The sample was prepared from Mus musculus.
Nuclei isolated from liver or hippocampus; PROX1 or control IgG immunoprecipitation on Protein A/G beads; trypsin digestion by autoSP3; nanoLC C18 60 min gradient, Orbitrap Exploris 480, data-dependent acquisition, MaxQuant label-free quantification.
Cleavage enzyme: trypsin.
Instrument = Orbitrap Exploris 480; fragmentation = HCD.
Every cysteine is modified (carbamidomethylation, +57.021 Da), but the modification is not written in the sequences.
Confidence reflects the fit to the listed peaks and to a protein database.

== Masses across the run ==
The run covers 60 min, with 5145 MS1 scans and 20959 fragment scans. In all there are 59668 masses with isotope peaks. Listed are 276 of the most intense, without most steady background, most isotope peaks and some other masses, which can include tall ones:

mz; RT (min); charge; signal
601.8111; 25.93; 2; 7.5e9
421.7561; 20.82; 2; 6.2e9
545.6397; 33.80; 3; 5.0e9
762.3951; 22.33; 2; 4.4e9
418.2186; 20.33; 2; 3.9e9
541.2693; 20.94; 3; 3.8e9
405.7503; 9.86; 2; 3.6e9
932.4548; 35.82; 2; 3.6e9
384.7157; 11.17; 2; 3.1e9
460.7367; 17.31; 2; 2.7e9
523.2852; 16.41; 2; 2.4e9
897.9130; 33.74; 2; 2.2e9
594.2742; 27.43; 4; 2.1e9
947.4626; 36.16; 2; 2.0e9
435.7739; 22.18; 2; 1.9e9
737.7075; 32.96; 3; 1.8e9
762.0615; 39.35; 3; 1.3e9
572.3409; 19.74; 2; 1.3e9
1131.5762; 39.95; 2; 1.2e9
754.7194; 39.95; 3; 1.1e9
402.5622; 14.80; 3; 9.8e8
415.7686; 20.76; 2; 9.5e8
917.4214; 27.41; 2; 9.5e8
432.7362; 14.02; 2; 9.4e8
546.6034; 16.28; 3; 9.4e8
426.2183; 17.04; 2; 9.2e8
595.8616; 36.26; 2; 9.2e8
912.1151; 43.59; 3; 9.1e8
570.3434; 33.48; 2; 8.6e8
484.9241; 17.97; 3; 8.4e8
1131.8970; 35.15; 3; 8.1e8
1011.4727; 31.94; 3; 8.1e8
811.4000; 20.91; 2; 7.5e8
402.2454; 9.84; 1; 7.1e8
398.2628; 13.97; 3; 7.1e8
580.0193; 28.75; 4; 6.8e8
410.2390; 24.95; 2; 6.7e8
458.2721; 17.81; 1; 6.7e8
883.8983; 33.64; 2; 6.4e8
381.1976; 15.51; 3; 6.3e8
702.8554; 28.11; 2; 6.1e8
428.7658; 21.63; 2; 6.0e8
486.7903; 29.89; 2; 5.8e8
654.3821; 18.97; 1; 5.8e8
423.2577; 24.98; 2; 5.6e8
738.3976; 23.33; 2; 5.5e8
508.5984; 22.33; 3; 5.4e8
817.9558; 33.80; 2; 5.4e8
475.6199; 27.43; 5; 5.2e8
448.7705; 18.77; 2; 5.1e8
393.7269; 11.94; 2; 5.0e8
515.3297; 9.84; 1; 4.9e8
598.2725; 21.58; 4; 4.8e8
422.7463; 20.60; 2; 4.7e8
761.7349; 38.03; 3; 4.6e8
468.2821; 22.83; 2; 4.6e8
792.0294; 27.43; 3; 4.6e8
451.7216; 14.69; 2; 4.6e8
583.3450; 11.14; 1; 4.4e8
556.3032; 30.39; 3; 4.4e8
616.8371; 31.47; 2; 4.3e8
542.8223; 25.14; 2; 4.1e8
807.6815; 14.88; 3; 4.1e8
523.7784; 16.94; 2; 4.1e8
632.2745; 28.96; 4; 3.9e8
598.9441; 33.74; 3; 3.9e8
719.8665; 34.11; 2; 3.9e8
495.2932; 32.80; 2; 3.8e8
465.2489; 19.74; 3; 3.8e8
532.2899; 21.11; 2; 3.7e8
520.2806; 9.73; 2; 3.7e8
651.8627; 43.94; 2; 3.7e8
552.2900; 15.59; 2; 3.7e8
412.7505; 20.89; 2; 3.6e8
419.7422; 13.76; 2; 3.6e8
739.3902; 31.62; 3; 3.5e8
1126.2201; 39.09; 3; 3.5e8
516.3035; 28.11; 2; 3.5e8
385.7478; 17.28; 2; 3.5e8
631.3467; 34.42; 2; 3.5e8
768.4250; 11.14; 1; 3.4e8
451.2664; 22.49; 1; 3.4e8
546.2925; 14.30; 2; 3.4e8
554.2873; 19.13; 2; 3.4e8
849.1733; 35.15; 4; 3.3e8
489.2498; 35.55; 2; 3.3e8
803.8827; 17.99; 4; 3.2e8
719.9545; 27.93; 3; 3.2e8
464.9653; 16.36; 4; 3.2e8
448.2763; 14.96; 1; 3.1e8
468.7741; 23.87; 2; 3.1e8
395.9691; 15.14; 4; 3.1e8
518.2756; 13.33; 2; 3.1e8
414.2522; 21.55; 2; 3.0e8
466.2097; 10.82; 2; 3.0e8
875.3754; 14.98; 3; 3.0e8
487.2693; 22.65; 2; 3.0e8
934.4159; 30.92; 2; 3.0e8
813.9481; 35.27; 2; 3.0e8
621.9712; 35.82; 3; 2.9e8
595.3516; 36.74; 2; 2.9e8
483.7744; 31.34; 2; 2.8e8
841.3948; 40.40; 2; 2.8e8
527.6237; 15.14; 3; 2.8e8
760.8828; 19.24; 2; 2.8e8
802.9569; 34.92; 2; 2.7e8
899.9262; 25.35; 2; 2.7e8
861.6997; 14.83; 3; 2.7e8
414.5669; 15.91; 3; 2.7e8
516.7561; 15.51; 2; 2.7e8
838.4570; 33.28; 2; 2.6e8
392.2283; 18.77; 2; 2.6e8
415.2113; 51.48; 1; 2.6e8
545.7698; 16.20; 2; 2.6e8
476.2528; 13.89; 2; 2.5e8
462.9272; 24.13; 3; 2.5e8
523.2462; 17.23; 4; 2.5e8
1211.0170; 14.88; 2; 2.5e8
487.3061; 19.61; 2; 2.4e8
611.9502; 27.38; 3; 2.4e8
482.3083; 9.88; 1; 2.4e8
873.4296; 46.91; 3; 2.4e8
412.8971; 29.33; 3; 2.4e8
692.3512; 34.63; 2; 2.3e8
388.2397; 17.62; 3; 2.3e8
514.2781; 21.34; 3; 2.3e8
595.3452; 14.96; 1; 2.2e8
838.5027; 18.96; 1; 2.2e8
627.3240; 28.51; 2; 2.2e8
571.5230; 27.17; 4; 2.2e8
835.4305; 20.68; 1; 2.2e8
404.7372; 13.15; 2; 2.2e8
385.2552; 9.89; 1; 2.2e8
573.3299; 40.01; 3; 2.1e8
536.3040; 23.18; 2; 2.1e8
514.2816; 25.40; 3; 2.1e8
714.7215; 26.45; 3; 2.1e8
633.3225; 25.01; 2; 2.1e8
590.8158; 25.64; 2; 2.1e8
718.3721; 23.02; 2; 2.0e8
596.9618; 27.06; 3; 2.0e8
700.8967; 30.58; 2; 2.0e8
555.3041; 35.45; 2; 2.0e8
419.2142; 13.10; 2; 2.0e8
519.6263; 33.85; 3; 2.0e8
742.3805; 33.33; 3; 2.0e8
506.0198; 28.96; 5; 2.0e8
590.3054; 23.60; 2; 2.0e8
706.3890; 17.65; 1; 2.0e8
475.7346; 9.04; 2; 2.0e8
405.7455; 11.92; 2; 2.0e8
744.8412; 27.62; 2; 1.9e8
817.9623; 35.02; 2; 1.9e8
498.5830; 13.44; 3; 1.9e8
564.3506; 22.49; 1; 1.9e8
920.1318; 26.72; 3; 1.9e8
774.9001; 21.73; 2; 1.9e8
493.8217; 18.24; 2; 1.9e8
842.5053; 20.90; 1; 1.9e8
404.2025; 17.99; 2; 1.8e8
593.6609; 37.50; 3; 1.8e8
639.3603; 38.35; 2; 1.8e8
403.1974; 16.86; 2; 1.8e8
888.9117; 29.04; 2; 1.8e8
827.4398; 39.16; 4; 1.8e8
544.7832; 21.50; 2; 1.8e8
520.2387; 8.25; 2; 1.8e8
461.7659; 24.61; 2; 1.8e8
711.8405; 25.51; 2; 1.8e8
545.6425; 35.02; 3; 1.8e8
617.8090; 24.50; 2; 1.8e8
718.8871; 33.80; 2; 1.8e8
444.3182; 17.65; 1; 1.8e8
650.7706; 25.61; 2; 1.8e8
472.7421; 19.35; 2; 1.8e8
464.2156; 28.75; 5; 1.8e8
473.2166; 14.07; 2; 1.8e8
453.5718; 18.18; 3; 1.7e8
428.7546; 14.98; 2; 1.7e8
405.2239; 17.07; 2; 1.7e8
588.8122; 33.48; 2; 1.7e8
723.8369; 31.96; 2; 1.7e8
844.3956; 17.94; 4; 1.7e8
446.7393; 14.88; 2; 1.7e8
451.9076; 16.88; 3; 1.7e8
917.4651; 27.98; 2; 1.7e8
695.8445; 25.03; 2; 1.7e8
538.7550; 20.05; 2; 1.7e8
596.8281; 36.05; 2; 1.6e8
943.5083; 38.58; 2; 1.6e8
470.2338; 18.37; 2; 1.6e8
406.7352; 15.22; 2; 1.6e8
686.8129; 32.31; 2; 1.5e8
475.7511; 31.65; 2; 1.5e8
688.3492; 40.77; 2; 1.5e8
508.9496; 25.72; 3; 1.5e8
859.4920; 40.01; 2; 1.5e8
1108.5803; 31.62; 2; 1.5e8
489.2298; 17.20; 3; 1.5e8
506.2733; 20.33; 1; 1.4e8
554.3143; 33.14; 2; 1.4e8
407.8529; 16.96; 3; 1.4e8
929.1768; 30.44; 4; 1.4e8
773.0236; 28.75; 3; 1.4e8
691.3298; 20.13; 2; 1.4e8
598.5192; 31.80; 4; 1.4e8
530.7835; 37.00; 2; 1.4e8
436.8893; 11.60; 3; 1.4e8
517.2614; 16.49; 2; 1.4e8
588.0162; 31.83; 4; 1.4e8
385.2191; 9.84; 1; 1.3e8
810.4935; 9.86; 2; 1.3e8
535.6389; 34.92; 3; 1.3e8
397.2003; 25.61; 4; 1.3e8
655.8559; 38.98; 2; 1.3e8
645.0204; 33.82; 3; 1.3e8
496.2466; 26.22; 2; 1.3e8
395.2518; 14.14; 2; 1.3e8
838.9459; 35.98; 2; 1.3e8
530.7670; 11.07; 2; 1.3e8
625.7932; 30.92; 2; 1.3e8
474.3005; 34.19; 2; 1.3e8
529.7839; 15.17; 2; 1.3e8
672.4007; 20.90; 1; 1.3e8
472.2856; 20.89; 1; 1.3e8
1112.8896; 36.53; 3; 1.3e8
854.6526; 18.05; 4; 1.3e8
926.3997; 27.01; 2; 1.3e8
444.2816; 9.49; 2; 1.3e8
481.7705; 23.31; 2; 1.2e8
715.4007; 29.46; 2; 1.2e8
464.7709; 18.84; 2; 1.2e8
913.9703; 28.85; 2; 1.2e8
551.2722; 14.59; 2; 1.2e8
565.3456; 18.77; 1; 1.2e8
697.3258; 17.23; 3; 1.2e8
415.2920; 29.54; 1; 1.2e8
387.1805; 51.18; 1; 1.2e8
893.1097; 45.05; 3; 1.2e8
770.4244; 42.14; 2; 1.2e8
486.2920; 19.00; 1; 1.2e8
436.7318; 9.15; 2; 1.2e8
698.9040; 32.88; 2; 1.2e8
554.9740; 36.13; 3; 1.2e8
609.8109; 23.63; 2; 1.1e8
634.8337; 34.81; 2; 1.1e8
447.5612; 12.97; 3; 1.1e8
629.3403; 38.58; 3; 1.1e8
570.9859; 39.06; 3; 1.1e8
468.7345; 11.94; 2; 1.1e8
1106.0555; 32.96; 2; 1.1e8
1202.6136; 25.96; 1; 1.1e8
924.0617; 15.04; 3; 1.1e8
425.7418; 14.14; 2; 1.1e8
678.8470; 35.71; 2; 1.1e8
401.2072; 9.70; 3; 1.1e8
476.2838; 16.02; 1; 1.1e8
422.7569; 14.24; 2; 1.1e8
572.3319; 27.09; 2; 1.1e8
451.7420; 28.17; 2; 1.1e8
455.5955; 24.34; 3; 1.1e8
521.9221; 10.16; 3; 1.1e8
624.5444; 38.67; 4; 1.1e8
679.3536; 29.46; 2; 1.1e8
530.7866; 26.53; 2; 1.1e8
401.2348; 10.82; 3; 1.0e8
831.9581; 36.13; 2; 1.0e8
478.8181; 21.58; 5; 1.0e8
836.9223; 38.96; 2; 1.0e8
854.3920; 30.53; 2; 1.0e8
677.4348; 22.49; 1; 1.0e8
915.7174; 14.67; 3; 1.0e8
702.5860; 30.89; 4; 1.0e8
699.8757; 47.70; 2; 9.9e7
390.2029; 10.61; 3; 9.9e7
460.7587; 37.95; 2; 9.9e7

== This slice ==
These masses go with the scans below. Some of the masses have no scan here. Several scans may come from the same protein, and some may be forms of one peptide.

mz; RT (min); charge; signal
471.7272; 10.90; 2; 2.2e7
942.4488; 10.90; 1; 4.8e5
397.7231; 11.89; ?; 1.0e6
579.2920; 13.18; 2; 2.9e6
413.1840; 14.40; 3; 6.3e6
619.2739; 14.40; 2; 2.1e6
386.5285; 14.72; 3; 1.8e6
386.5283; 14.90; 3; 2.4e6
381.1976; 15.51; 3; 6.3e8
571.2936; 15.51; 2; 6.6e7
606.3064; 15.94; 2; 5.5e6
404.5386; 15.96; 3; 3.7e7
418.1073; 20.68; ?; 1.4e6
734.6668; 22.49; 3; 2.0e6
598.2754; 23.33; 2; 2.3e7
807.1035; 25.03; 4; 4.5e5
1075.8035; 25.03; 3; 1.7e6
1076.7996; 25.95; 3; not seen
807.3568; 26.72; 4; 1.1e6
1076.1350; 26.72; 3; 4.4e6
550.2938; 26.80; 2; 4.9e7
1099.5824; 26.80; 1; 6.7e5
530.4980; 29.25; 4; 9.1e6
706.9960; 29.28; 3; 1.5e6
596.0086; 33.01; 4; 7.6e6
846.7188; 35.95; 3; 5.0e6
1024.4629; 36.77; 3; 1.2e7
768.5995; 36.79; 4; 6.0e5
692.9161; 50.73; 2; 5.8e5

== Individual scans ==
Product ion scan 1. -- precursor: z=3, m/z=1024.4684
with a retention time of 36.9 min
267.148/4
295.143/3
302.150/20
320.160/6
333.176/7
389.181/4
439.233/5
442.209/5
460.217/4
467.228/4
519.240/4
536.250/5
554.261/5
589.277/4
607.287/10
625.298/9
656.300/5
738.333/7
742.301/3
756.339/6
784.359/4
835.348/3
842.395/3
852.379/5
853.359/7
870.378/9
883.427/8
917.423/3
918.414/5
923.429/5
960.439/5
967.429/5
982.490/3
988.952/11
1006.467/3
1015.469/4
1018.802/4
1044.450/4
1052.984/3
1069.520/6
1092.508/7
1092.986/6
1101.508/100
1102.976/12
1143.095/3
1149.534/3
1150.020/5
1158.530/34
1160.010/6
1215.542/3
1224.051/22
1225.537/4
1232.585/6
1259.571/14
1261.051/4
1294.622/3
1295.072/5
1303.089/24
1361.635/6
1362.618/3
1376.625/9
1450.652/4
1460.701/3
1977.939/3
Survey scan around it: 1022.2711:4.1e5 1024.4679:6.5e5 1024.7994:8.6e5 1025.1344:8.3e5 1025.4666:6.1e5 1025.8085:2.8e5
Match: ATFFSAMNPQGSEQDVEYSVVQHADGEK [confident, 99%]
Assignments: {"267.15": "int. FF-CO", "295.14": "int. FF", "302.15": "b3-H2O", "320.16": "b3", "333.18": "y3", "439.23": "a4", "442.21": "y8^2", "467.23": "b4", "519.24": "y5", "536.25": "b5-H2O", "554.26": "b5", "607.29": "b6-H2O", "625.30": "b6", "656.30": "y6", "738.33": "b7-H2O", "756.34": "b7", "784.36": "y7", "852.38": "b8-H2O", "853.36": "b8-NH3", "870.38": "b8", "883.43": "y8", "960.44": "y17^2", "967.43": "b9", "982.49": "y9", "988.95": "y18^2", "1018.80": "prec-NH3^3", "1044.45": "y19-NH3^2", "1052.98": "y19^2", "1069.52": "y10", "1092.51": "y20-H2O^2", "1092.99": "y20-NH3^2", "1101.51": "y20^2", "1149.53": "y21-H2O^2", "1150.02": "y21-NH3^2", "1158.53": "y21^2", "1215.54": "y11-NH3", "1224.05": "y22^2", "1232.59": "y11", "1259.57": "y23^2", "1303.09": "y24^2", "1361.64": "y12", "1376.63": "y25^2", "1460.70": "y13"}

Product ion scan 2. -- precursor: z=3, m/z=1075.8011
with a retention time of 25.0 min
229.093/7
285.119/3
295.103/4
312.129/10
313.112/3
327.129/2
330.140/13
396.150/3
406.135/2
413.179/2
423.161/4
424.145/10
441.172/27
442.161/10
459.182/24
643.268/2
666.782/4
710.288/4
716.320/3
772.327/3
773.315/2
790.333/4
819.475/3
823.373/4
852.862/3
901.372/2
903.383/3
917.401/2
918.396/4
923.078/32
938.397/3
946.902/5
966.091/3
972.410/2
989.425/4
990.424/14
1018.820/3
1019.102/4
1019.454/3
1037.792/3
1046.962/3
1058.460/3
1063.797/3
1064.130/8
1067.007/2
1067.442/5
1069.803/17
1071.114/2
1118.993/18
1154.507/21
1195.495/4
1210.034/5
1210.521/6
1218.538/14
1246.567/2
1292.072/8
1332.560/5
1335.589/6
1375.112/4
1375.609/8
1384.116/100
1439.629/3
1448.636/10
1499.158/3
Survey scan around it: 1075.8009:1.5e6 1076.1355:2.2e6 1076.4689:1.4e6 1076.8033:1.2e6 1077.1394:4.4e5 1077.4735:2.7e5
Match: NGGTEPSFQASGLSSTGSEVHQEDICSNSSR [confident, 99%]
Assignments: {"229.09": "b3", "312.13": "b4-H2O", "313.11": "b4-NH3", "330.14": "b4", "441.17": "b5-H2O", "442.16": "b5-NH3", "459.18": "b5", "643.27": "b7", "666.78": "y11^2", "710.29": "y6", "716.32": "y12^2", "772.33": "b8-H2O", "773.32": "b8-NH3", "790.33": "b8", "823.37": "y7", "852.86": "y15^2", "901.37": "b9-NH3", "903.38": "y16^2", "918.40": "b9", "938.40": "y8", "946.90": "y17^2", "972.41": "b10-NH3", "989.43": "b10", "990.42": "y18^2", "1037.79": "y30^3", "1046.96": "y19^2", "1058.46": "b11-H2O", "1067.44": "y9", "1069.80": "prec-H2O^3", "1118.99": "y21^2", "1154.51": "y22^2", "1195.50": "y10", "1210.03": "y23-NH3^2", "1218.54": "y23^2", "1246.57": "b13", "1292.07": "y24^2", "1332.56": "y11", "1335.59": "y25^2", "1375.11": "y26-H2O^2", "1375.61": "y26-NH3^2", "1384.12": "y26^2", "1439.63": "y27-H2O^2", "1448.64": "y27^2", "1499.16": "y28^2"}

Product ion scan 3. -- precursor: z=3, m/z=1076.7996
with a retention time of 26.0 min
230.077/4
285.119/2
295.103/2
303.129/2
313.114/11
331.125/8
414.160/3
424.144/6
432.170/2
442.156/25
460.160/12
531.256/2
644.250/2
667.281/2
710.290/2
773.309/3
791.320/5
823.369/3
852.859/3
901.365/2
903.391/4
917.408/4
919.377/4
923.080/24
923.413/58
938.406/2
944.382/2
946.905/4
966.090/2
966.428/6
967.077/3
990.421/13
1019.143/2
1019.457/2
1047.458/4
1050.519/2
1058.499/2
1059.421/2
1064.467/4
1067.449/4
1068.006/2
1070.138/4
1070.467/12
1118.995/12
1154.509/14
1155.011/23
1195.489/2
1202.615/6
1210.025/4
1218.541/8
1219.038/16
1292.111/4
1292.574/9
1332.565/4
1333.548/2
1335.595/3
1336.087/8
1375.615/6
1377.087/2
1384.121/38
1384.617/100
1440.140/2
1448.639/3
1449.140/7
Match: N[Deamidated]GGTEPSFQASGLSSTGSEVHQEDICSNSSR picked at isotope +2 [probable, 90%]
Assignments: {"230.08": "b3", "303.13": "a4", "313.11": "b4-H2O", "331.13": "b4", "432.17": "a5", "442.16": "b5-H2O", "460.16": "b5", "531.26": "int. PSFQA", "644.25": "b7", "710.29": "y6", "773.31": "b8-H2O", "791.32": "b8", "823.37": "y7", "852.86": "y15^2", "901.37": "b9-H2O", "903.39": "y16^2", "919.38": "b9", "938.41": "y8", "946.91": "y17^2", "990.42": "b10", "1059.42": "b11-H2O", "1067.45": "y9", "1070.14": "prec-H2O^3", "1070.47": "prec-NH3^3", "1119.00": "y21^2", "1154.51": "y22^2", "1155.01": "y22^2 isotope", "1195.49": "y10", "1210.03": "y23-NH3^2", "1218.54": "y23^2", "1219.04": "y23^2 isotope", "1332.57": "y11", "1335.60": "y25^2", "1336.09": "y25^2 isotope", "1375.62": "y26-NH3^2", "1384.12": "y26^2", "1384.62": "y26^2 isotope", "1440.14": "y27-NH3^2", "1448.64": "y27^2", "1449.14": "y27^2 isotope"}

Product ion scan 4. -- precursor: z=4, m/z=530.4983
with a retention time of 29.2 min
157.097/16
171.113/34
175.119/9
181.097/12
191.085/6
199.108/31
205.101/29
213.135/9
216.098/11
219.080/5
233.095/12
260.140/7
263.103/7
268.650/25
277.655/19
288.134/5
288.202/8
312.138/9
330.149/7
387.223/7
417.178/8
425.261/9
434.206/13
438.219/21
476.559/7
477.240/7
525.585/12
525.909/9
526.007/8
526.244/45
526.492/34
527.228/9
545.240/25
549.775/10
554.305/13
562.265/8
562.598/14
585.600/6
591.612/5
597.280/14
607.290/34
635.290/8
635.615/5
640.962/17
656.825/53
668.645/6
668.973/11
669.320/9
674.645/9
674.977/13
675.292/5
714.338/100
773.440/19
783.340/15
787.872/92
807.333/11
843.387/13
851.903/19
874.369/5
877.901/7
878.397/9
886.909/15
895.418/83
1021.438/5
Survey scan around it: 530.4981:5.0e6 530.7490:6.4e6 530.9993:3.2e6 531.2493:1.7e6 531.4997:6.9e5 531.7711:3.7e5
Match: PTMSQFDVDRLCDEHLR [confident, 99%]
Assignments: {"171.11": "a2", "175.12": "y1", "181.10": "b2-H2O", "191.09": "int. MS-CO", "199.11": "b2", "205.10": "int. TM-CO", "213.14": "y3^2", "216.10": "int. SQ", "219.08": "int. MS", "233.10": "int. TM", "263.10": "int. FD", "268.65": "y4-H2O^2", "277.66": "y4^2", "288.20": "y2", "312.14": "b3-H2O", "330.15": "b3", "417.18": "b4", "425.26": "y3", "438.22": "y10^3", "476.56": "y11^3", "525.59": "y12^3", "526.24": "prec-NH3^4", "526.49": "prec-NH3^4 isotope", "527.23": "b5-H2O", "545.24": "b5", "549.78": "y8^2", "554.31": "y4", "597.28": "y14^3", "607.29": "y9^2", "640.96": "y15^3", "656.83": "y10^2", "674.65": "y16^3", "674.98": "y16^3 isotope", "714.34": "y11^2", "783.34": "b13^2", "787.87": "y12^2", "807.33": "b7", "843.39": "y13-NH3^2", "851.90": "y13^2", "886.91": "y14-NH3^2", "895.42": "y14^2", "1021.44": "b9"}

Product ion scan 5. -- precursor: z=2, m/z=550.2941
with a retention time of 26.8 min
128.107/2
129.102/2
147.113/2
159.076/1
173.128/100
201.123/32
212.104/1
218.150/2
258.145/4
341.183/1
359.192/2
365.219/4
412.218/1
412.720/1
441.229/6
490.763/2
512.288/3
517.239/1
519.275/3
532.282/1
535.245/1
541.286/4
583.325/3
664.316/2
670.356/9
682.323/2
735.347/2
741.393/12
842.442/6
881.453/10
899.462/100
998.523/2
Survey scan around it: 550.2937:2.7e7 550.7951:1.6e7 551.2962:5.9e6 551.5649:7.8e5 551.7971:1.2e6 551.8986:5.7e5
Match: TVGTASAFFAK [confident, 99%]
Assignments: {"129.10": "y1-H2O", "147.11": "y1", "159.08": "int. GT", "173.13": "a2", "201.12": "b2", "218.15": "y2", "258.15": "b3", "341.18": "b4-H2O", "359.19": "b4", "365.22": "y3", "412.22": "b5-H2O", "412.72": "y8-H2O^2", "441.23": "y9-H2O^2", "490.76": "y10-H2O^2", "512.29": "y4", "541.29": "prec-H2O^2", "583.33": "y5", "670.36": "y6", "741.39": "y7", "842.44": "y8", "881.45": "y9-H2O", "899.46": "y9", "998.52": "y10"}

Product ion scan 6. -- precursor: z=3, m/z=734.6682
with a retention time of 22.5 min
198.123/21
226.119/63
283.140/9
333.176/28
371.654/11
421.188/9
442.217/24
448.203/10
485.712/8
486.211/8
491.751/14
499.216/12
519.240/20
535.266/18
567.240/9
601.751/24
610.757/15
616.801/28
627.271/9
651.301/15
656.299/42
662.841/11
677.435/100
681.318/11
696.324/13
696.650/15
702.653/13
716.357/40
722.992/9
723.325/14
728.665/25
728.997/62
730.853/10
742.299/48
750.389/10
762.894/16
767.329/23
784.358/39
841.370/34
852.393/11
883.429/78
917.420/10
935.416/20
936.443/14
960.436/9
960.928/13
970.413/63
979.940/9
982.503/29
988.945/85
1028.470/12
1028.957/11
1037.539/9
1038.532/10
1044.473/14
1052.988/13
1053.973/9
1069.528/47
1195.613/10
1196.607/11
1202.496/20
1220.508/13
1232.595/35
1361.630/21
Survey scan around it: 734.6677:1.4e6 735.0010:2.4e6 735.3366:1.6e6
Compared with scan 1, the neutral mass is about 869.40 Da lighter. The peaks in common include that scan's y8, y8^2, y9, y10, y11, y12, y17^2 and y18^2.
Match: PQGSEQDVEYSVVQHADGEK [confident, 99%]
Assignments: {"198.12": "a2", "226.12": "b2", "283.14": "b3", "333.18": "y3", "442.22": "y8^2", "448.20": "y4", "491.75": "y9^2", "499.22": "b5", "519.24": "y5", "535.27": "y10^2", "616.80": "y11^2", "627.27": "b6", "656.30": "y6", "681.32": "y12^2", "728.67": "prec-H2O^3", "729.00": "prec-NH3^3", "730.85": "y13^2", "742.30": "b7", "767.33": "y7-NH3", "784.36": "y7", "841.37": "b8", "852.39": "y15^2", "883.43": "y8", "935.42": "b17^2", "960.44": "y17^2", "970.41": "b9", "979.94": "y18-H2O^2", "982.50": "y9", "988.95": "y18^2", "1044.47": "y19-NH3^2", "1069.53": "y10", "1202.50": "b11-H2O", "1220.51": "b11", "1232.60": "y11", "1361.63": "y12"}

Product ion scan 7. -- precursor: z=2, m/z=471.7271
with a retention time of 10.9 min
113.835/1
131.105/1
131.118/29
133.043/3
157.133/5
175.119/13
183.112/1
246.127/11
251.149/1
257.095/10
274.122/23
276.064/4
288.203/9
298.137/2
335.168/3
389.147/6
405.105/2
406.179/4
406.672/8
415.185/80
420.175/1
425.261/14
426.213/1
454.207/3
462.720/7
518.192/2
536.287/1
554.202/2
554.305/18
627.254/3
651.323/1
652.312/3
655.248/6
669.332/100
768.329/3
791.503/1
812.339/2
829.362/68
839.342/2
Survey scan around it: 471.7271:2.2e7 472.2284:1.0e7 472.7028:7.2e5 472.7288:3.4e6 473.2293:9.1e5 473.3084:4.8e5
Relative to scan 4, this peptide measures about 1176.52 Da lighter. Shared peaks include that scan's y1, y2, y3 and y4.
Match: LCDEHLR [confident, 99%]
Assignments: {"133.04": "immonium C(cam)", "175.12": "y1", "246.13": "a2", "251.15": "int. HL", "274.12": "b2", "276.06": "int. CD", "288.20": "y2", "335.17": "y5^2", "389.15": "b3", "405.11": "int. CDE", "406.18": "y6-H2O^2", "406.67": "y6-NH3^2", "415.19": "y6^2", "425.26": "y3", "462.72": "prec-H2O^2", "518.19": "b4", "554.31": "y4", "627.25": "a5", "651.32": "y5-H2O", "655.25": "b5", "669.33": "y5", "768.33": "b6", "812.34": "y6-NH3", "829.36": "y6"}

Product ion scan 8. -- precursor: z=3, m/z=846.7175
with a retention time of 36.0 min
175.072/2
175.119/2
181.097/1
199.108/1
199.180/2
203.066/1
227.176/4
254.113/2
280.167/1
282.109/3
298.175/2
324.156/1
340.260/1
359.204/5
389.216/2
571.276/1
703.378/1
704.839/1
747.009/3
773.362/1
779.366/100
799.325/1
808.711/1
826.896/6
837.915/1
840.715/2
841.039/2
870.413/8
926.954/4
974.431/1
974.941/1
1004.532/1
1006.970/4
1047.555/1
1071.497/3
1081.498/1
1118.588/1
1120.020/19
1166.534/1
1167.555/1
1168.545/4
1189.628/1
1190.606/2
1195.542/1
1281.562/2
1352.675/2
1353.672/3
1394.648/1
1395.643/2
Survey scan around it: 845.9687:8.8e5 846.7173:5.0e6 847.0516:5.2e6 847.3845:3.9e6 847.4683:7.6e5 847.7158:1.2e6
Match: DSPPECLSPFGRPTMSQFDVDR [confident, 99%]
Assignments: {"175.07": "a2", "175.12": "y1", "181.10": "int. PT-H2O", "199.11": "int. PT", "203.07": "b2", "280.17": "int. LSP-H2O", "282.11": "b3-H2O", "298.18": "int. LSP", "324.16": "int. PPE", "389.22": "y3", "704.84": "y12^2", "747.01": "y19^3", "779.37": "y6", "799.33": "b7", "826.90": "y14^2", "840.72": "prec-H2O^3", "841.04": "prec-NH3^3", "870.41": "y15^2", "926.95": "y16^2", "1006.97": "y17^2", "1071.50": "y18^2", "1120.02": "y19^2", "1168.55": "y20^2", "1195.54": "y10"}

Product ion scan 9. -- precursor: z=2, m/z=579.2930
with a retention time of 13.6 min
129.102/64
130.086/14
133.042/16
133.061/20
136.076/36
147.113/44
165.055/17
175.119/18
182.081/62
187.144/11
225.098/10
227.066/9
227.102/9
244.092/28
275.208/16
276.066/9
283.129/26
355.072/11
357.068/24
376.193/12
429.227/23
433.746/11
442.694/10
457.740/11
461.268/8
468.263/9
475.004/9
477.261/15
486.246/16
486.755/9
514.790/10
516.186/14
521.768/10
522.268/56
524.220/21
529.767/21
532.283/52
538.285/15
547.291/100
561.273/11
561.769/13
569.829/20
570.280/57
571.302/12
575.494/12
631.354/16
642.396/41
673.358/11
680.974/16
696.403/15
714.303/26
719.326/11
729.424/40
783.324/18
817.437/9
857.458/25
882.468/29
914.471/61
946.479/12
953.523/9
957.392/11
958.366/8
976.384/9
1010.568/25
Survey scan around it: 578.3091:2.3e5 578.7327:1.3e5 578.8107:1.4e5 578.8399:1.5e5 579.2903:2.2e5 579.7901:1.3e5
Match: GM[Oxidation]SHSPSVALR [confident, 99%]
Assignments: {"175.12": "y1", "433.75": "y8^2", "477.26": "y9^2", "516.19": "b5", "547.29": "prec-CH4SO^2", "570.28": "prec-H2O^2", "642.40": "y6", "729.42": "y7", "953.52": "y9"}
Further peaks fit a co-eluting peptide: DQGPEVGVSNR (2+), giving b2 244.09, y3 376.19, y5 532.28, y6 631.35, y9 914.47

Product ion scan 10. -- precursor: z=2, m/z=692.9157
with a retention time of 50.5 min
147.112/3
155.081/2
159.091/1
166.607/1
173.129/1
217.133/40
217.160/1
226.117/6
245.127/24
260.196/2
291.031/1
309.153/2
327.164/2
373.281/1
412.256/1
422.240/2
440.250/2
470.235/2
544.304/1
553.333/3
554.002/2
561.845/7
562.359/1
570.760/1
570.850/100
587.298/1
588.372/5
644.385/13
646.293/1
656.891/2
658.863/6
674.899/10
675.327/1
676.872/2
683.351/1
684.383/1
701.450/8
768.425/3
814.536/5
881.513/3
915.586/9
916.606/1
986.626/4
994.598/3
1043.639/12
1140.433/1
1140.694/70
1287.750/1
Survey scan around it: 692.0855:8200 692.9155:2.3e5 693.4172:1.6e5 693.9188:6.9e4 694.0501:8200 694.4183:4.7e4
Match: PFPGATIISQLLK [confident, 99%]
Assignments: {"147.11": "y1", "155.08": "int. PG", "217.13": "a2", "226.12": "int. PGA", "245.13": "b2", "260.20": "y2", "327.16": "int. PGAT", "373.28": "y3", "440.25": "int. PGATI", "470.24": "b5", "553.33": "int. PGATII", "561.85": "y11-H2O^2", "570.85": "y11^2", "588.37": "y5", "644.39": "y12^2", "701.45": "y6", "814.54": "y7", "915.59": "y8", "986.63": "y9", "1043.64": "y10", "1140.69": "y11", "1287.75": "y12"}

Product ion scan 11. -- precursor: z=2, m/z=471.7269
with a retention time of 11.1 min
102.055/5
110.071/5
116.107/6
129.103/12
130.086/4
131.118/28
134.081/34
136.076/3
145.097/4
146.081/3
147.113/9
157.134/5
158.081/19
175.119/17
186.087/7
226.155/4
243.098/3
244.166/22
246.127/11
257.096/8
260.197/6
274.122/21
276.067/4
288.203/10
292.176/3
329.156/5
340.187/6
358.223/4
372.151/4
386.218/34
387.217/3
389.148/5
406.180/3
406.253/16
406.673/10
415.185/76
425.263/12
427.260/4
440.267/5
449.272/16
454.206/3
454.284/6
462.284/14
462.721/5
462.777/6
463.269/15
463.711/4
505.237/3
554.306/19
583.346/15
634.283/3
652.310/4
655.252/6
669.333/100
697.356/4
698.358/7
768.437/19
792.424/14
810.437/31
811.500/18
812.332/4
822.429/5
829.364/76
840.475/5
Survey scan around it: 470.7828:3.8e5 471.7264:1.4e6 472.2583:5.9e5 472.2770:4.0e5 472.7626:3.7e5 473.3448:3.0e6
The same precursor as scan 7 and at about the same time. Shared peaks include scan 7's b5, y1, y2, y3, y4, y5, y6 and y6^2.
Match: LCDEHLR [confident, 99%]
Assignments: {"102.06": "immonium E", "110.07": "immonium H", "175.12": "y1", "246.13": "a2", "274.12": "b2", "276.07": "int. CD", "288.20": "y2", "389.15": "b3", "406.18": "y6-H2O^2", "406.67": "y6-NH3^2", "415.19": "y6^2", "425.26": "y3", "462.72": "prec-H2O^2", "554.31": "y4", "652.31": "y5-NH3", "655.25": "b5", "669.33": "y5", "812.33": "y6-NH3", "829.36": "y6"}

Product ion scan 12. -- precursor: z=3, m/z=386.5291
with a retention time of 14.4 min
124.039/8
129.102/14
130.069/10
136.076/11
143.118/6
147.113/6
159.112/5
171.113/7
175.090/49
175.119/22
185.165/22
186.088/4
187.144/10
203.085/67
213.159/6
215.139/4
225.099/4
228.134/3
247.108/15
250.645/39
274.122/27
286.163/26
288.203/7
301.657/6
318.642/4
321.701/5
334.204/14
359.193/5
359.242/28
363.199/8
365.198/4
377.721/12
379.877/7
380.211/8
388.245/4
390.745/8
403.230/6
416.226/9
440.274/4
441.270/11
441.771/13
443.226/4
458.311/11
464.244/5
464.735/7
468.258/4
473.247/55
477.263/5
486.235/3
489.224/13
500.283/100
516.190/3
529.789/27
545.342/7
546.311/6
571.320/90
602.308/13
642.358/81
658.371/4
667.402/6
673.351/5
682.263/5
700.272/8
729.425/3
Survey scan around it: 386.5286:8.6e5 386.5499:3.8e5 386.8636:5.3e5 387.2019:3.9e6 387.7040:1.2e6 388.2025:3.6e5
The same neutral mass as scan 9, in a different charge state. Recurring here: scan 9's b5, y1, y7 and y9^2.
Match: GM[Oxidation]SHSPSVALR [probable, 90%]
Assignments: {"175.12": "y1", "288.20": "y2", "321.70": "y6^2", "359.24": "y3", "365.20": "prec-CH4SO^3", "458.31": "y4", "468.26": "y9-H2O^2", "477.26": "y9^2", "516.19": "b5", "545.34": "y5", "682.26": "b7-H2O", "700.27": "b7", "729.43": "y7"}

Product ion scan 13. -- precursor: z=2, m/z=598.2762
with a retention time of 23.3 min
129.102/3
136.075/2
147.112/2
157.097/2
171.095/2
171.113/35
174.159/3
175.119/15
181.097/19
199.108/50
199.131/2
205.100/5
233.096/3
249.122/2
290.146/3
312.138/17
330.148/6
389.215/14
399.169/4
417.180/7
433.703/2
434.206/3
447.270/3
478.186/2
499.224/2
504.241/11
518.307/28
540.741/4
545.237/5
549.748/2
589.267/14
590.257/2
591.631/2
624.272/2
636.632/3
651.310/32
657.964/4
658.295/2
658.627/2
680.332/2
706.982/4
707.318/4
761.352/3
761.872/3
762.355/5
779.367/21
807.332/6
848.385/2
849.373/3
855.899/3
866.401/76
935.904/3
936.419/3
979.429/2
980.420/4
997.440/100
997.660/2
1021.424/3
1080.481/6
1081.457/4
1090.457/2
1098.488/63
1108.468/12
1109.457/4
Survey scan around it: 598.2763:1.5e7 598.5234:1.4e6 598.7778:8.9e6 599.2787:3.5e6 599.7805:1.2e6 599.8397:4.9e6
Compared with scan 4, this peptide measures about 923.43 Da lighter. Recurring here: that scan's b2, b3, b4, b5, b7, b9 and y1. Moved by the same mass, divided by the ion's charge: that scan's y14^2 to 433.70 (y7^2 here).
Match: PTMSQFDVDR [confident, 99%]
Assignments: {"171.11": "a2", "175.12": "y1", "181.10": "b2-H2O", "199.11": "b2", "205.10": "int. TM-CO", "233.10": "int. TM", "290.15": "y2", "312.14": "b3-H2O", "330.15": "b3", "389.22": "y3", "399.17": "b4-H2O", "417.18": "b4", "433.70": "y7^2", "499.22": "y8^2", "504.24": "y4", "540.74": "y9-H2O^2", "545.24": "b5", "549.75": "y9^2", "589.27": "prec-H2O^2", "651.31": "y5", "761.35": "y6-H2O", "779.37": "y6", "807.33": "b7", "848.39": "y7-H2O", "849.37": "y7-NH3", "866.40": "y7", "979.43": "y8-H2O", "980.42": "y8-NH3", "997.44": "y8", "1021.42": "b9", "1080.48": "y9-H2O", "1081.46": "y9-NH3", "1098.49": "y9"}

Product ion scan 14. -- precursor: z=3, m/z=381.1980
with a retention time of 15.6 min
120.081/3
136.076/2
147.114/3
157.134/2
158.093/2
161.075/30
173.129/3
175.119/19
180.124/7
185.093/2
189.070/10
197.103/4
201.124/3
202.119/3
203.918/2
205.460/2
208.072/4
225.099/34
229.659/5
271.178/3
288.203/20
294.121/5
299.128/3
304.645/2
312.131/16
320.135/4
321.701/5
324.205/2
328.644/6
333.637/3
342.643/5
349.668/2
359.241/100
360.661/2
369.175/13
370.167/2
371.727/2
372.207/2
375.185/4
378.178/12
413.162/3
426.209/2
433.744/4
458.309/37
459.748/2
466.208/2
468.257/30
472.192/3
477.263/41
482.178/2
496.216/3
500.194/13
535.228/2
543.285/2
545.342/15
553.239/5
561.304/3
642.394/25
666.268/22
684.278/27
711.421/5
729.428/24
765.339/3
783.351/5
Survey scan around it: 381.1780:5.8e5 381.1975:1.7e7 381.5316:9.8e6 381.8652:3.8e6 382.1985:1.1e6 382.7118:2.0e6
Against scan 12, the neutral mass is about 15.99 Da lighter. Shared peaks include scan 12's y1, y2, y3, y4, y5, y6^2, y7 and y9^2. Moved by the same mass: scan 12's b5 to 500.19, b7 to 684.28.
Match: GMSHSPSVALR [confident, 99%]
Assignments: {"158.09": "y1-NH3", "161.08": "a2", "175.12": "y1", "180.12": "y3^2", "185.09": "int. SP", "189.07": "b2", "197.10": "int. SH-CO", "225.10": "int. SH", "229.66": "y4^2", "271.18": "y2-NH3", "288.20": "y2", "294.12": "int. SHS-H2O", "299.13": "b6^2", "312.13": "int. SHS", "321.70": "y6^2", "333.64": "b7-H2O^2", "342.64": "b7^2", "359.24": "y3", "413.16": "b4", "433.74": "y8^2", "458.31": "y4", "468.26": "y9-H2O^2", "477.26": "y9^2", "482.18": "b5-H2O", "500.19": "b5", "545.34": "y5", "642.39": "y6", "666.27": "b7-H2O", "684.28": "b7", "711.42": "y7-H2O", "729.43": "y7", "765.34": "b8-H2O", "783.35": "b8"}

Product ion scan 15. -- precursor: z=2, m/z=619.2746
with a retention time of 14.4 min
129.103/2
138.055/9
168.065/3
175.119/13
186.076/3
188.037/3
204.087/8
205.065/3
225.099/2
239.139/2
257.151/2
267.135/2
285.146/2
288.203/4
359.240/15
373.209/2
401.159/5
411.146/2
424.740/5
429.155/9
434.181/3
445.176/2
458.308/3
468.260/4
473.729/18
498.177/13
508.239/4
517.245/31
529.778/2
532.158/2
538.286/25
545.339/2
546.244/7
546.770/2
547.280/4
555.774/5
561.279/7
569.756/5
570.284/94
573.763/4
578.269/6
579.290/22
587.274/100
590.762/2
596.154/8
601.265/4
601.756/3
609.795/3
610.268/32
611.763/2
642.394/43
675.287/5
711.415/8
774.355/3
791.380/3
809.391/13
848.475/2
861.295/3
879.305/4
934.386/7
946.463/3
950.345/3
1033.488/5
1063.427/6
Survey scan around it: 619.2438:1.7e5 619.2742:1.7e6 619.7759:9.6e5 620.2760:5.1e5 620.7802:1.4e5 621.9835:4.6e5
Compared with scan 9, this peptide measures about 79.96 Da heavier. Shared peaks include that scan's y1 and y6. Shifted by that mass, divided by the ion's charge: scan 9's b5 to 596.15, y7 to 809.39, y8^2 to 473.73, y9 to 1033.49, y9^2 to 517.25.
Match: GM[Oxidation]SHS[Phospho]PSVALR [confident, 99%]
Assignments: {"175.12": "y1", "205.07": "b2", "225.10": "int. SH", "288.20": "y2", "359.24": "y3", "401.16": "a4", "411.15": "b4-H2O", "424.74": "y8-H3PO4^2", "429.16": "b4", "458.31": "y4", "468.26": "y9-H3PO4^2", "473.73": "y8^2", "498.18": "b5-H3PO4", "508.24": "y9-H2O^2", "517.25": "y9^2", "532.16": "b5-CH4SO", "545.34": "y5", "570.28": "prec-H3PO4^2", "587.27": "prec-CH4SO^2", "590.76": "y10^2", "596.15": "b5", "610.27": "prec-H2O^2", "642.39": "y6", "711.42": "y7-H3PO4", "791.38": "y7-H2O", "809.39": "y7", "848.48": "y8-H3PO4", "861.30": "b8-H2O", "879.31": "b8", "950.35": "b9", "1033.49": "y9", "1063.43": "b10"}

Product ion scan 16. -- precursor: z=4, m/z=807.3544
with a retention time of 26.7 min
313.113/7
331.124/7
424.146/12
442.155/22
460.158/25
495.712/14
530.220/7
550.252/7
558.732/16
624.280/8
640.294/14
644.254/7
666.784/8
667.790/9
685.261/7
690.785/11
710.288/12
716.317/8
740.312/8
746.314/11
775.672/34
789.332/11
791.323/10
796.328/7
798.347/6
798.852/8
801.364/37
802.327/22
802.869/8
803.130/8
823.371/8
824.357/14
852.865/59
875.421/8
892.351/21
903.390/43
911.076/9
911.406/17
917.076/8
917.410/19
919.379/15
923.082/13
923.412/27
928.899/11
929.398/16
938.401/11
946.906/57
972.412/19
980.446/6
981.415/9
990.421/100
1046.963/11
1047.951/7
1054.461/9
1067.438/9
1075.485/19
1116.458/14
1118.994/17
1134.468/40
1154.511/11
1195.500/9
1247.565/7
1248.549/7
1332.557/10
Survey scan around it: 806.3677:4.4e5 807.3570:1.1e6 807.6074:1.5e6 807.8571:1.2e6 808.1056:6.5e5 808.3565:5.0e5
Relative to scan 2, the neutral mass is about 1.01 Da heavier. Shared peaks include scan 2's y11^2, y12^2, y15^2, y16^2, y17^2, y19^2, y21^2 and y22^2. Moved by the same mass: that scan's b8 to 791.32, b10 to 990.42, b13 to 1247.57.
Match: N[Deamidated]GGTEPSFQASGLSSTGSEVHQEDICSNSSR [probable, 95%]
Assignments: {"313.11": "b4-H2O", "331.12": "b4", "442.16": "b5-H2O", "550.25": "y5", "644.25": "b7", "666.78": "y11^2", "710.29": "y6", "716.32": "y12^2", "791.32": "b8", "823.37": "y7", "824.36": "y14^2", "852.87": "y15^2", "903.39": "y16^2", "919.38": "b9", "923.08": "y26^3", "923.41": "y26^3 isotope", "938.40": "y8", "946.91": "y17^2", "972.41": "b10-H2O", "981.42": "y18-H2O^2", "990.42": "b10", "1046.96": "y19^2", "1067.44": "y9", "1075.49": "y20^2", "1116.46": "b12-H2O", "1118.99": "y21^2", "1134.47": "b12", "1154.51": "y22^2", "1195.50": "y10", "1247.57": "b13", "1332.56": "y11"}

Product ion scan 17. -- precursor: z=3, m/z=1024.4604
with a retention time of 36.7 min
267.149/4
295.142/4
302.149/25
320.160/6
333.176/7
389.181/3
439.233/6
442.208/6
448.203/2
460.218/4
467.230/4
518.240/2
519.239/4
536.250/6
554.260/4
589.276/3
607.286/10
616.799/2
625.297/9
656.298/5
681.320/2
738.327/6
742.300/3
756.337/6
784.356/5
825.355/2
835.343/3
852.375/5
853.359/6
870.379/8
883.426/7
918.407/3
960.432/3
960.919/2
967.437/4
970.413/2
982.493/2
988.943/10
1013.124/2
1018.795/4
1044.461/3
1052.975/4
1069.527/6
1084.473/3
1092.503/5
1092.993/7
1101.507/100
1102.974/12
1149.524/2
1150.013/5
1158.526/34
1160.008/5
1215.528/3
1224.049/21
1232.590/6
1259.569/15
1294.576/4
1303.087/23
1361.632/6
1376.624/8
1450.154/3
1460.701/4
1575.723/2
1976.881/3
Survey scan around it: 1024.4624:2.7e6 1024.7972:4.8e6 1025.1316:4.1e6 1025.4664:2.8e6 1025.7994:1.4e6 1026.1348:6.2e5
The same precursor as scan 1 and at about the same time. The peaks in common include that scan's y17^2, y18^2, y19^2, y20^2, y21^2, y22^2, y23^2 and y24^2.
Match: ATFFSAMNPQGSEQDVEYSVVQHADGEK [confident, 99%]
Assignments: {"267.15": "int. FF-CO", "295.14": "int. FF", "302.15": "b3-H2O", "320.16": "b3", "333.18": "y3", "439.23": "a4", "448.20": "y4", "467.23": "b4", "519.24": "y5", "536.25": "b5-H2O", "554.26": "b5", "607.29": "b6-H2O", "616.80": "y11^2", "625.30": "b6", "656.30": "y6", "681.32": "y12^2", "738.33": "b7-H2O", "756.34": "b7", "784.36": "y7", "852.38": "b8-H2O", "853.36": "b8-NH3", "870.38": "b8", "883.43": "y8", "960.43": "y17^2", "967.44": "b9", "982.49": "y9", "988.94": "y18^2", "1044.46": "y19-NH3^2", "1052.98": "y19^2", "1069.53": "y10", "1092.50": "y20-H2O^2", "1092.99": "y20-NH3^2", "1101.51": "y20^2", "1149.52": "y21-H2O^2", "1150.01": "y21-NH3^2", "1158.53": "y21^2", "1215.53": "y22-NH3^2", "1224.05": "y22^2", "1232.59": "y11", "1259.57": "y23^2", "1303.09": "y24^2", "1361.63": "y12", "1450.15": "y26^2", "1460.70": "y13", "1575.72": "y14", "1976.88": "y18"}

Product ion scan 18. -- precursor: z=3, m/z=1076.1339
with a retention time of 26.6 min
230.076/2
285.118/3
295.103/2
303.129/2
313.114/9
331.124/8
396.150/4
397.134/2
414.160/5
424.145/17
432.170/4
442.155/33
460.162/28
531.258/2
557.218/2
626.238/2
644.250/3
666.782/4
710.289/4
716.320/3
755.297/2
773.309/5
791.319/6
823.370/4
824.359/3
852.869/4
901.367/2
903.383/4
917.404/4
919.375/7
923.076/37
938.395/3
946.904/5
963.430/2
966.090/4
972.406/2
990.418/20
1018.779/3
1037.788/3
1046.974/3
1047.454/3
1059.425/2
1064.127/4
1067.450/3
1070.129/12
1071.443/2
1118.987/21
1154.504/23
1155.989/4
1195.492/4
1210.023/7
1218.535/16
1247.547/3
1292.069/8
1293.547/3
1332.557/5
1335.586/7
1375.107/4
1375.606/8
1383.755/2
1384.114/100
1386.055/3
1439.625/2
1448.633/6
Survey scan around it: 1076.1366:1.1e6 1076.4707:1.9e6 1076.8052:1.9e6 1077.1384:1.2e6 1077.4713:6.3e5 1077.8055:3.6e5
The same neutral mass as scan 16, in a different charge state and at about the same time. The peaks in common include scan 16's y12^2, y14^2, y15^2, y16^2, y17^2, y19^2, y21^2 and y22^2.
Match: N[Deamidated]GGTEPSFQASGLSSTGSEVHQEDICSNSSR [confident, 99%]
Assignments: {"230.08": "b3", "303.13": "a4", "313.11": "b4-H2O", "331.12": "b4", "432.17": "a5", "442.16": "b5-H2O", "460.16": "b5", "531.26": "int. PSFQA", "557.22": "b6", "626.24": "b7-H2O", "644.25": "b7", "666.78": "y11^2", "710.29": "y6", "716.32": "y12^2", "773.31": "b8-H2O", "791.32": "b8", "823.37": "y7", "824.36": "y14^2", "852.87": "y15^2", "901.37": "b9-H2O", "903.38": "y16^2", "919.38": "b9", "938.40": "y8", "946.90": "y17^2", "972.41": "b10-H2O", "990.42": "b10", "1018.78": "y29^3", "1037.79": "y30^3", "1046.97": "y19^2", "1059.43": "b11-H2O", "1067.45": "y9", "1070.13": "prec-H2O^3", "1118.99": "y21^2", "1154.50": "y22^2", "1195.49": "y10", "1210.02": "y23-NH3^2", "1218.54": "y23^2", "1247.55": "b13", "1292.07": "y24^2", "1332.56": "y11", "1335.59": "y25^2", "1375.11": "y26-H2O^2", "1375.61": "y26-NH3^2", "1384.11": "y26^2", "1448.63": "y27^2"}

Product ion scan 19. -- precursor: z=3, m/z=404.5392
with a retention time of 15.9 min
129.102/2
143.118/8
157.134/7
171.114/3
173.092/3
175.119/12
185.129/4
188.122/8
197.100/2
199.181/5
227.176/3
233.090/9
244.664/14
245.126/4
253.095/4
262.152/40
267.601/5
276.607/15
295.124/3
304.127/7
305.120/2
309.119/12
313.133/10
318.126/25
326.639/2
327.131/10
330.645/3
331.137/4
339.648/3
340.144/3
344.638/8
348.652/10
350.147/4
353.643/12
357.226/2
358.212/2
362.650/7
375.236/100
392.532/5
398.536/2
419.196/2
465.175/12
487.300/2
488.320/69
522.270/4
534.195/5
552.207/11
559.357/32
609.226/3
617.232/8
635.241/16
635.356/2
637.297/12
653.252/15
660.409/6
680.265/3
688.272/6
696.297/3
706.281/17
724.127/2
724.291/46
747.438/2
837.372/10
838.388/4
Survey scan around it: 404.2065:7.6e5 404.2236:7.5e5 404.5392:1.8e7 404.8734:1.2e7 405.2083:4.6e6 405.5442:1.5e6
Match: PDHDSTALLSR [confident, 99%]
Assignments: {"157.13": "int. AL-CO", "173.09": "int. TA", "175.12": "y1", "185.13": "int. AL", "188.12": "y3^2", "199.18": "int. LL-CO", "227.18": "int. LL", "233.09": "b4^2", "244.66": "y4^2", "245.13": "y2-NH3", "253.10": "int. DH", "262.15": "y2", "267.60": "b5-H2O^2", "276.61": "b5^2", "318.13": "b6-H2O^2", "327.13": "b6^2", "350.15": "b3", "353.64": "b7-H2O^2", "357.23": "y3-H2O", "358.21": "y3-NH3", "362.65": "b7^2", "375.24": "y3", "398.54": "prec-H2O^3", "419.20": "b8^2", "465.18": "b4", "488.32": "y4", "534.20": "b5-H2O", "552.21": "b5", "559.36": "y5", "635.24": "b6-H2O", "653.25": "b6", "660.41": "y6", "696.30": "a7", "706.28": "b7-H2O", "724.29": "b7", "747.44": "y7", "837.37": "b8"}

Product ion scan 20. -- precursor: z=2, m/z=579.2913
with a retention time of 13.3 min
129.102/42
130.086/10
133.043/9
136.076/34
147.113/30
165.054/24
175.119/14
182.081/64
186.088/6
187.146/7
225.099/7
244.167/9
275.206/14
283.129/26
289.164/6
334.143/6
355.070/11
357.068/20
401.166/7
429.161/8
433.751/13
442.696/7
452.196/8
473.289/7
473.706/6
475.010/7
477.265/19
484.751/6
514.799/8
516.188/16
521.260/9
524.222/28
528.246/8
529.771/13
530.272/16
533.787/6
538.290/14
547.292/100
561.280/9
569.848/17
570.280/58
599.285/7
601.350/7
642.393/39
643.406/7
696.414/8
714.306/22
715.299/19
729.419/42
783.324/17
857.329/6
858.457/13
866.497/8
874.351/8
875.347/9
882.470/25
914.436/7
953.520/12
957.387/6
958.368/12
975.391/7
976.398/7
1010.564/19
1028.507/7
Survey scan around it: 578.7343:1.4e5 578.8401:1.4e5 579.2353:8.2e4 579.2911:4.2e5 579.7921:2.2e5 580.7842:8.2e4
The same neutral mass as scan 12, at another charge. Recurring here: scan 12's b5, y1, y7 and y9^2.
Match: GM[Oxidation]SHSPSVALR [confident, 98%]
Assignments: {"175.12": "y1", "429.16": "b4", "433.75": "y8^2", "477.27": "y9^2", "516.19": "b5", "547.29": "prec-CH4SO^2", "570.28": "prec-H2O^2", "642.39": "y6", "729.42": "y7", "866.50": "y8", "953.52": "y9"}

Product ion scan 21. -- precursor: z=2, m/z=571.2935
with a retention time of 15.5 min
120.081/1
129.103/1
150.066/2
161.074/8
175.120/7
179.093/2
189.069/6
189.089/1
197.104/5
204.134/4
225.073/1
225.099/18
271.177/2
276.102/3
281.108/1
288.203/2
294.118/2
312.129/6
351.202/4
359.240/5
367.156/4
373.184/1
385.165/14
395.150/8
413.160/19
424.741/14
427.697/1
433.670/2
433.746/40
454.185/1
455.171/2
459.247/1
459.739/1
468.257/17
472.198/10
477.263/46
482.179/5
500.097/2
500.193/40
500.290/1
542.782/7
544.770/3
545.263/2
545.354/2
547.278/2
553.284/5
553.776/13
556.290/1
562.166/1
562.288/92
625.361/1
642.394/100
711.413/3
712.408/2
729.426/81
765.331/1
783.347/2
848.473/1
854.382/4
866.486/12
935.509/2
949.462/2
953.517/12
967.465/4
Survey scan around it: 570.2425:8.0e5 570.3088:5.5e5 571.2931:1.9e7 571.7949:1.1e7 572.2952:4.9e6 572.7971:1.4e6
The same neutral mass as scan 14, at another charge and at about the same time. The peaks in common include that scan's b8, y1, y2, y3, y6, y7, y8^2 and y9^2.
Match: GMSHSPSVALR [confident, 99%]
Assignments: {"161.07": "a2", "175.12": "y1", "189.07": "b2", "197.10": "int. SH-CO", "225.10": "int. SH", "271.18": "y2-NH3", "276.10": "b3", "288.20": "y2", "294.12": "int. SHS-H2O", "312.13": "int. SHS", "359.24": "y3", "385.17": "a4", "395.15": "b4-H2O", "413.16": "b4", "424.74": "y8-H2O^2", "427.70": "b9^2", "433.75": "y8^2", "468.26": "y9-H2O^2", "472.20": "a5", "477.26": "y9^2", "482.18": "b5-H2O", "500.19": "b5", "542.78": "y10^2", "562.29": "prec-H2O^2", "625.36": "y6-NH3", "642.39": "y6", "711.41": "y7-H2O", "729.43": "y7", "765.33": "b8-H2O", "783.35": "b8", "848.47": "y8-H2O", "854.38": "b9", "866.49": "y8", "935.51": "y9-H2O", "949.46": "b10-H2O", "953.52": "y9", "967.47": "b10"}

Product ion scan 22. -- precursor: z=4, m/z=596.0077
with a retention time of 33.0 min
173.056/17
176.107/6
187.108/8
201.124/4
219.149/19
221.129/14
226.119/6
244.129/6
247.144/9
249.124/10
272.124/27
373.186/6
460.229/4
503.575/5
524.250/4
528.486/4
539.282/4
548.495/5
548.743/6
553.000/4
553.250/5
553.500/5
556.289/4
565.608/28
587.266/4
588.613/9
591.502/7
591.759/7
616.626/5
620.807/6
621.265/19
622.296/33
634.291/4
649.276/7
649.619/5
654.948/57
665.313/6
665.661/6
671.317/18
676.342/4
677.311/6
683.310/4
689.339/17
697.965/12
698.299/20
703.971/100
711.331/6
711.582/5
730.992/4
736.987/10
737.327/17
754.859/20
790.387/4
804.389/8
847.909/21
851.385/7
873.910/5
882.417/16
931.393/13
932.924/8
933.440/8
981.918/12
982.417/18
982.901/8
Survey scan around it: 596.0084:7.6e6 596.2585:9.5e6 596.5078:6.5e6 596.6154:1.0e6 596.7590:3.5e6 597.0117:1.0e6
Match: no confident match

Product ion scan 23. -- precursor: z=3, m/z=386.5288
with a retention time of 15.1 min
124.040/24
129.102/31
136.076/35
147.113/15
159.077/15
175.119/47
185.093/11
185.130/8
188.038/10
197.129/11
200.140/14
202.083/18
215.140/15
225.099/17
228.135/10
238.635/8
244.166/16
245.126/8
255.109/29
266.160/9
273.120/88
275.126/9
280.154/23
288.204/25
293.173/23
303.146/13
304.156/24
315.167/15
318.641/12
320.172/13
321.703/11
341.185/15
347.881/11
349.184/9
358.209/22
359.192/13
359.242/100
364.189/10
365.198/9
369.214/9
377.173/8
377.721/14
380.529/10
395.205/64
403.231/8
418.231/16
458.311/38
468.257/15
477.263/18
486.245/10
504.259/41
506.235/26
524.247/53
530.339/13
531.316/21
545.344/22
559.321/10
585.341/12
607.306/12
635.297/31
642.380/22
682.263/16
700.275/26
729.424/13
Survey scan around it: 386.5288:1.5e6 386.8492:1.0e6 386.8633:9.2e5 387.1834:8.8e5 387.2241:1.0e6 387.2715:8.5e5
The same precursor as scan 12. The peaks in common include scan 12's y1, y2, y3, y4, y5, y6^2, y7 and y9^2.
Match: GM[Oxidation]SHSPSVALR [confident, 99%]
Assignments: {"175.12": "y1", "288.20": "y2", "321.70": "y6^2", "359.24": "y3", "365.20": "prec-CH4SO^3", "380.53": "prec-H2O^3", "458.31": "y4", "468.26": "y9-H2O^2", "477.26": "y9^2", "545.34": "y5", "682.26": "b7-H2O", "700.28": "b7", "729.42": "y7"}

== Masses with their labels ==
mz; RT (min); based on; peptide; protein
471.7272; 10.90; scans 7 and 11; LCDEHLR; Prox1
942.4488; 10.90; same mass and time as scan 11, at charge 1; LCDEHLR; Prox1
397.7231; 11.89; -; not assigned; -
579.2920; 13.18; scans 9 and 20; GM[Oxidation]SHSPSVALR; Prox1
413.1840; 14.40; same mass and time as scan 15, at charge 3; GM[Oxidation]SHS[Phospho]PSVALR; Prox1
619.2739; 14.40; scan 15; GM[Oxidation]SHS[Phospho]PSVALR; Prox1
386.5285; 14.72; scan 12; GM[Oxidation]SHSPSVALR; Prox1
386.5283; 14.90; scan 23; GM[Oxidation]SHSPSVALR; Prox1
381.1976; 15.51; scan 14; GMSHSPSVALR; Prox1
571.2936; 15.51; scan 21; GMSHSPSVALR; Prox1
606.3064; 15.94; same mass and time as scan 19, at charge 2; PDHDSTALLSR; Prox1
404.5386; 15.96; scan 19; PDHDSTALLSR; Prox1
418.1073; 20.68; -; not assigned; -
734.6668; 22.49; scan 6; PQGSEQDVEYSVVQHADGEK; Prox1
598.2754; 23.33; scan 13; PTMSQFDVDR; Prox1
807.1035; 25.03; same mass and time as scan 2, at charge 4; NGGTEPSFQASGLSSTGSEVHQEDICSNSSR; Prox1
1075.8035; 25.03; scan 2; NGGTEPSFQASGLSSTGSEVHQEDICSNSSR; Prox1
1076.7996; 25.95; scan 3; N[Deamidated]GGTEPSFQASGLSSTGSEVHQEDICSNSSR picked at isotope +2; Prox1
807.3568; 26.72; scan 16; N[Deamidated]GGTEPSFQASGLSSTGSEVHQEDICSNSSR; Prox1
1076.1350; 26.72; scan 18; N[Deamidated]GGTEPSFQASGLSSTGSEVHQEDICSNSSR; Prox1
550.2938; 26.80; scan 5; TVGTASAFFAK; Prox1
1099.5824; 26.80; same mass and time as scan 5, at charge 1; TVGTASAFFAK; Prox1
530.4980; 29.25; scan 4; PTMSQFDVDRLCDEHLR; Prox1
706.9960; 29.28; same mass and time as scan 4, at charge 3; PTMSQFDVDRLCDEHLR; Prox1
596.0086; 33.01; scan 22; not assigned; -
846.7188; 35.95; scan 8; DSPPECLSPFGRPTMSQFDVDR; Prox1
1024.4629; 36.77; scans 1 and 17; ATFFSAMNPQGSEQDVEYSVVQHADGEK; Prox1
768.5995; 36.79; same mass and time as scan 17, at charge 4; ATFFSAMNPQGSEQDVEYSVVQHADGEK; Prox1
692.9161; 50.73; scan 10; PFPGATIISQLLK; Prox1

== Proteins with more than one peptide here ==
- Scans 1, 2, 3, 4, 5, 6, 7, 8, 9, 10, 11, 12, 13, 14, 15, 16, 17, 18, 19, 20, 21 and 23: 11 peptides of Prospero homeobox protein 1 (Prox1, P48437). These scans cover residues 2-12, 26-36, 39-66, 86-98, 104-163 and 175-185 of its 737 residues.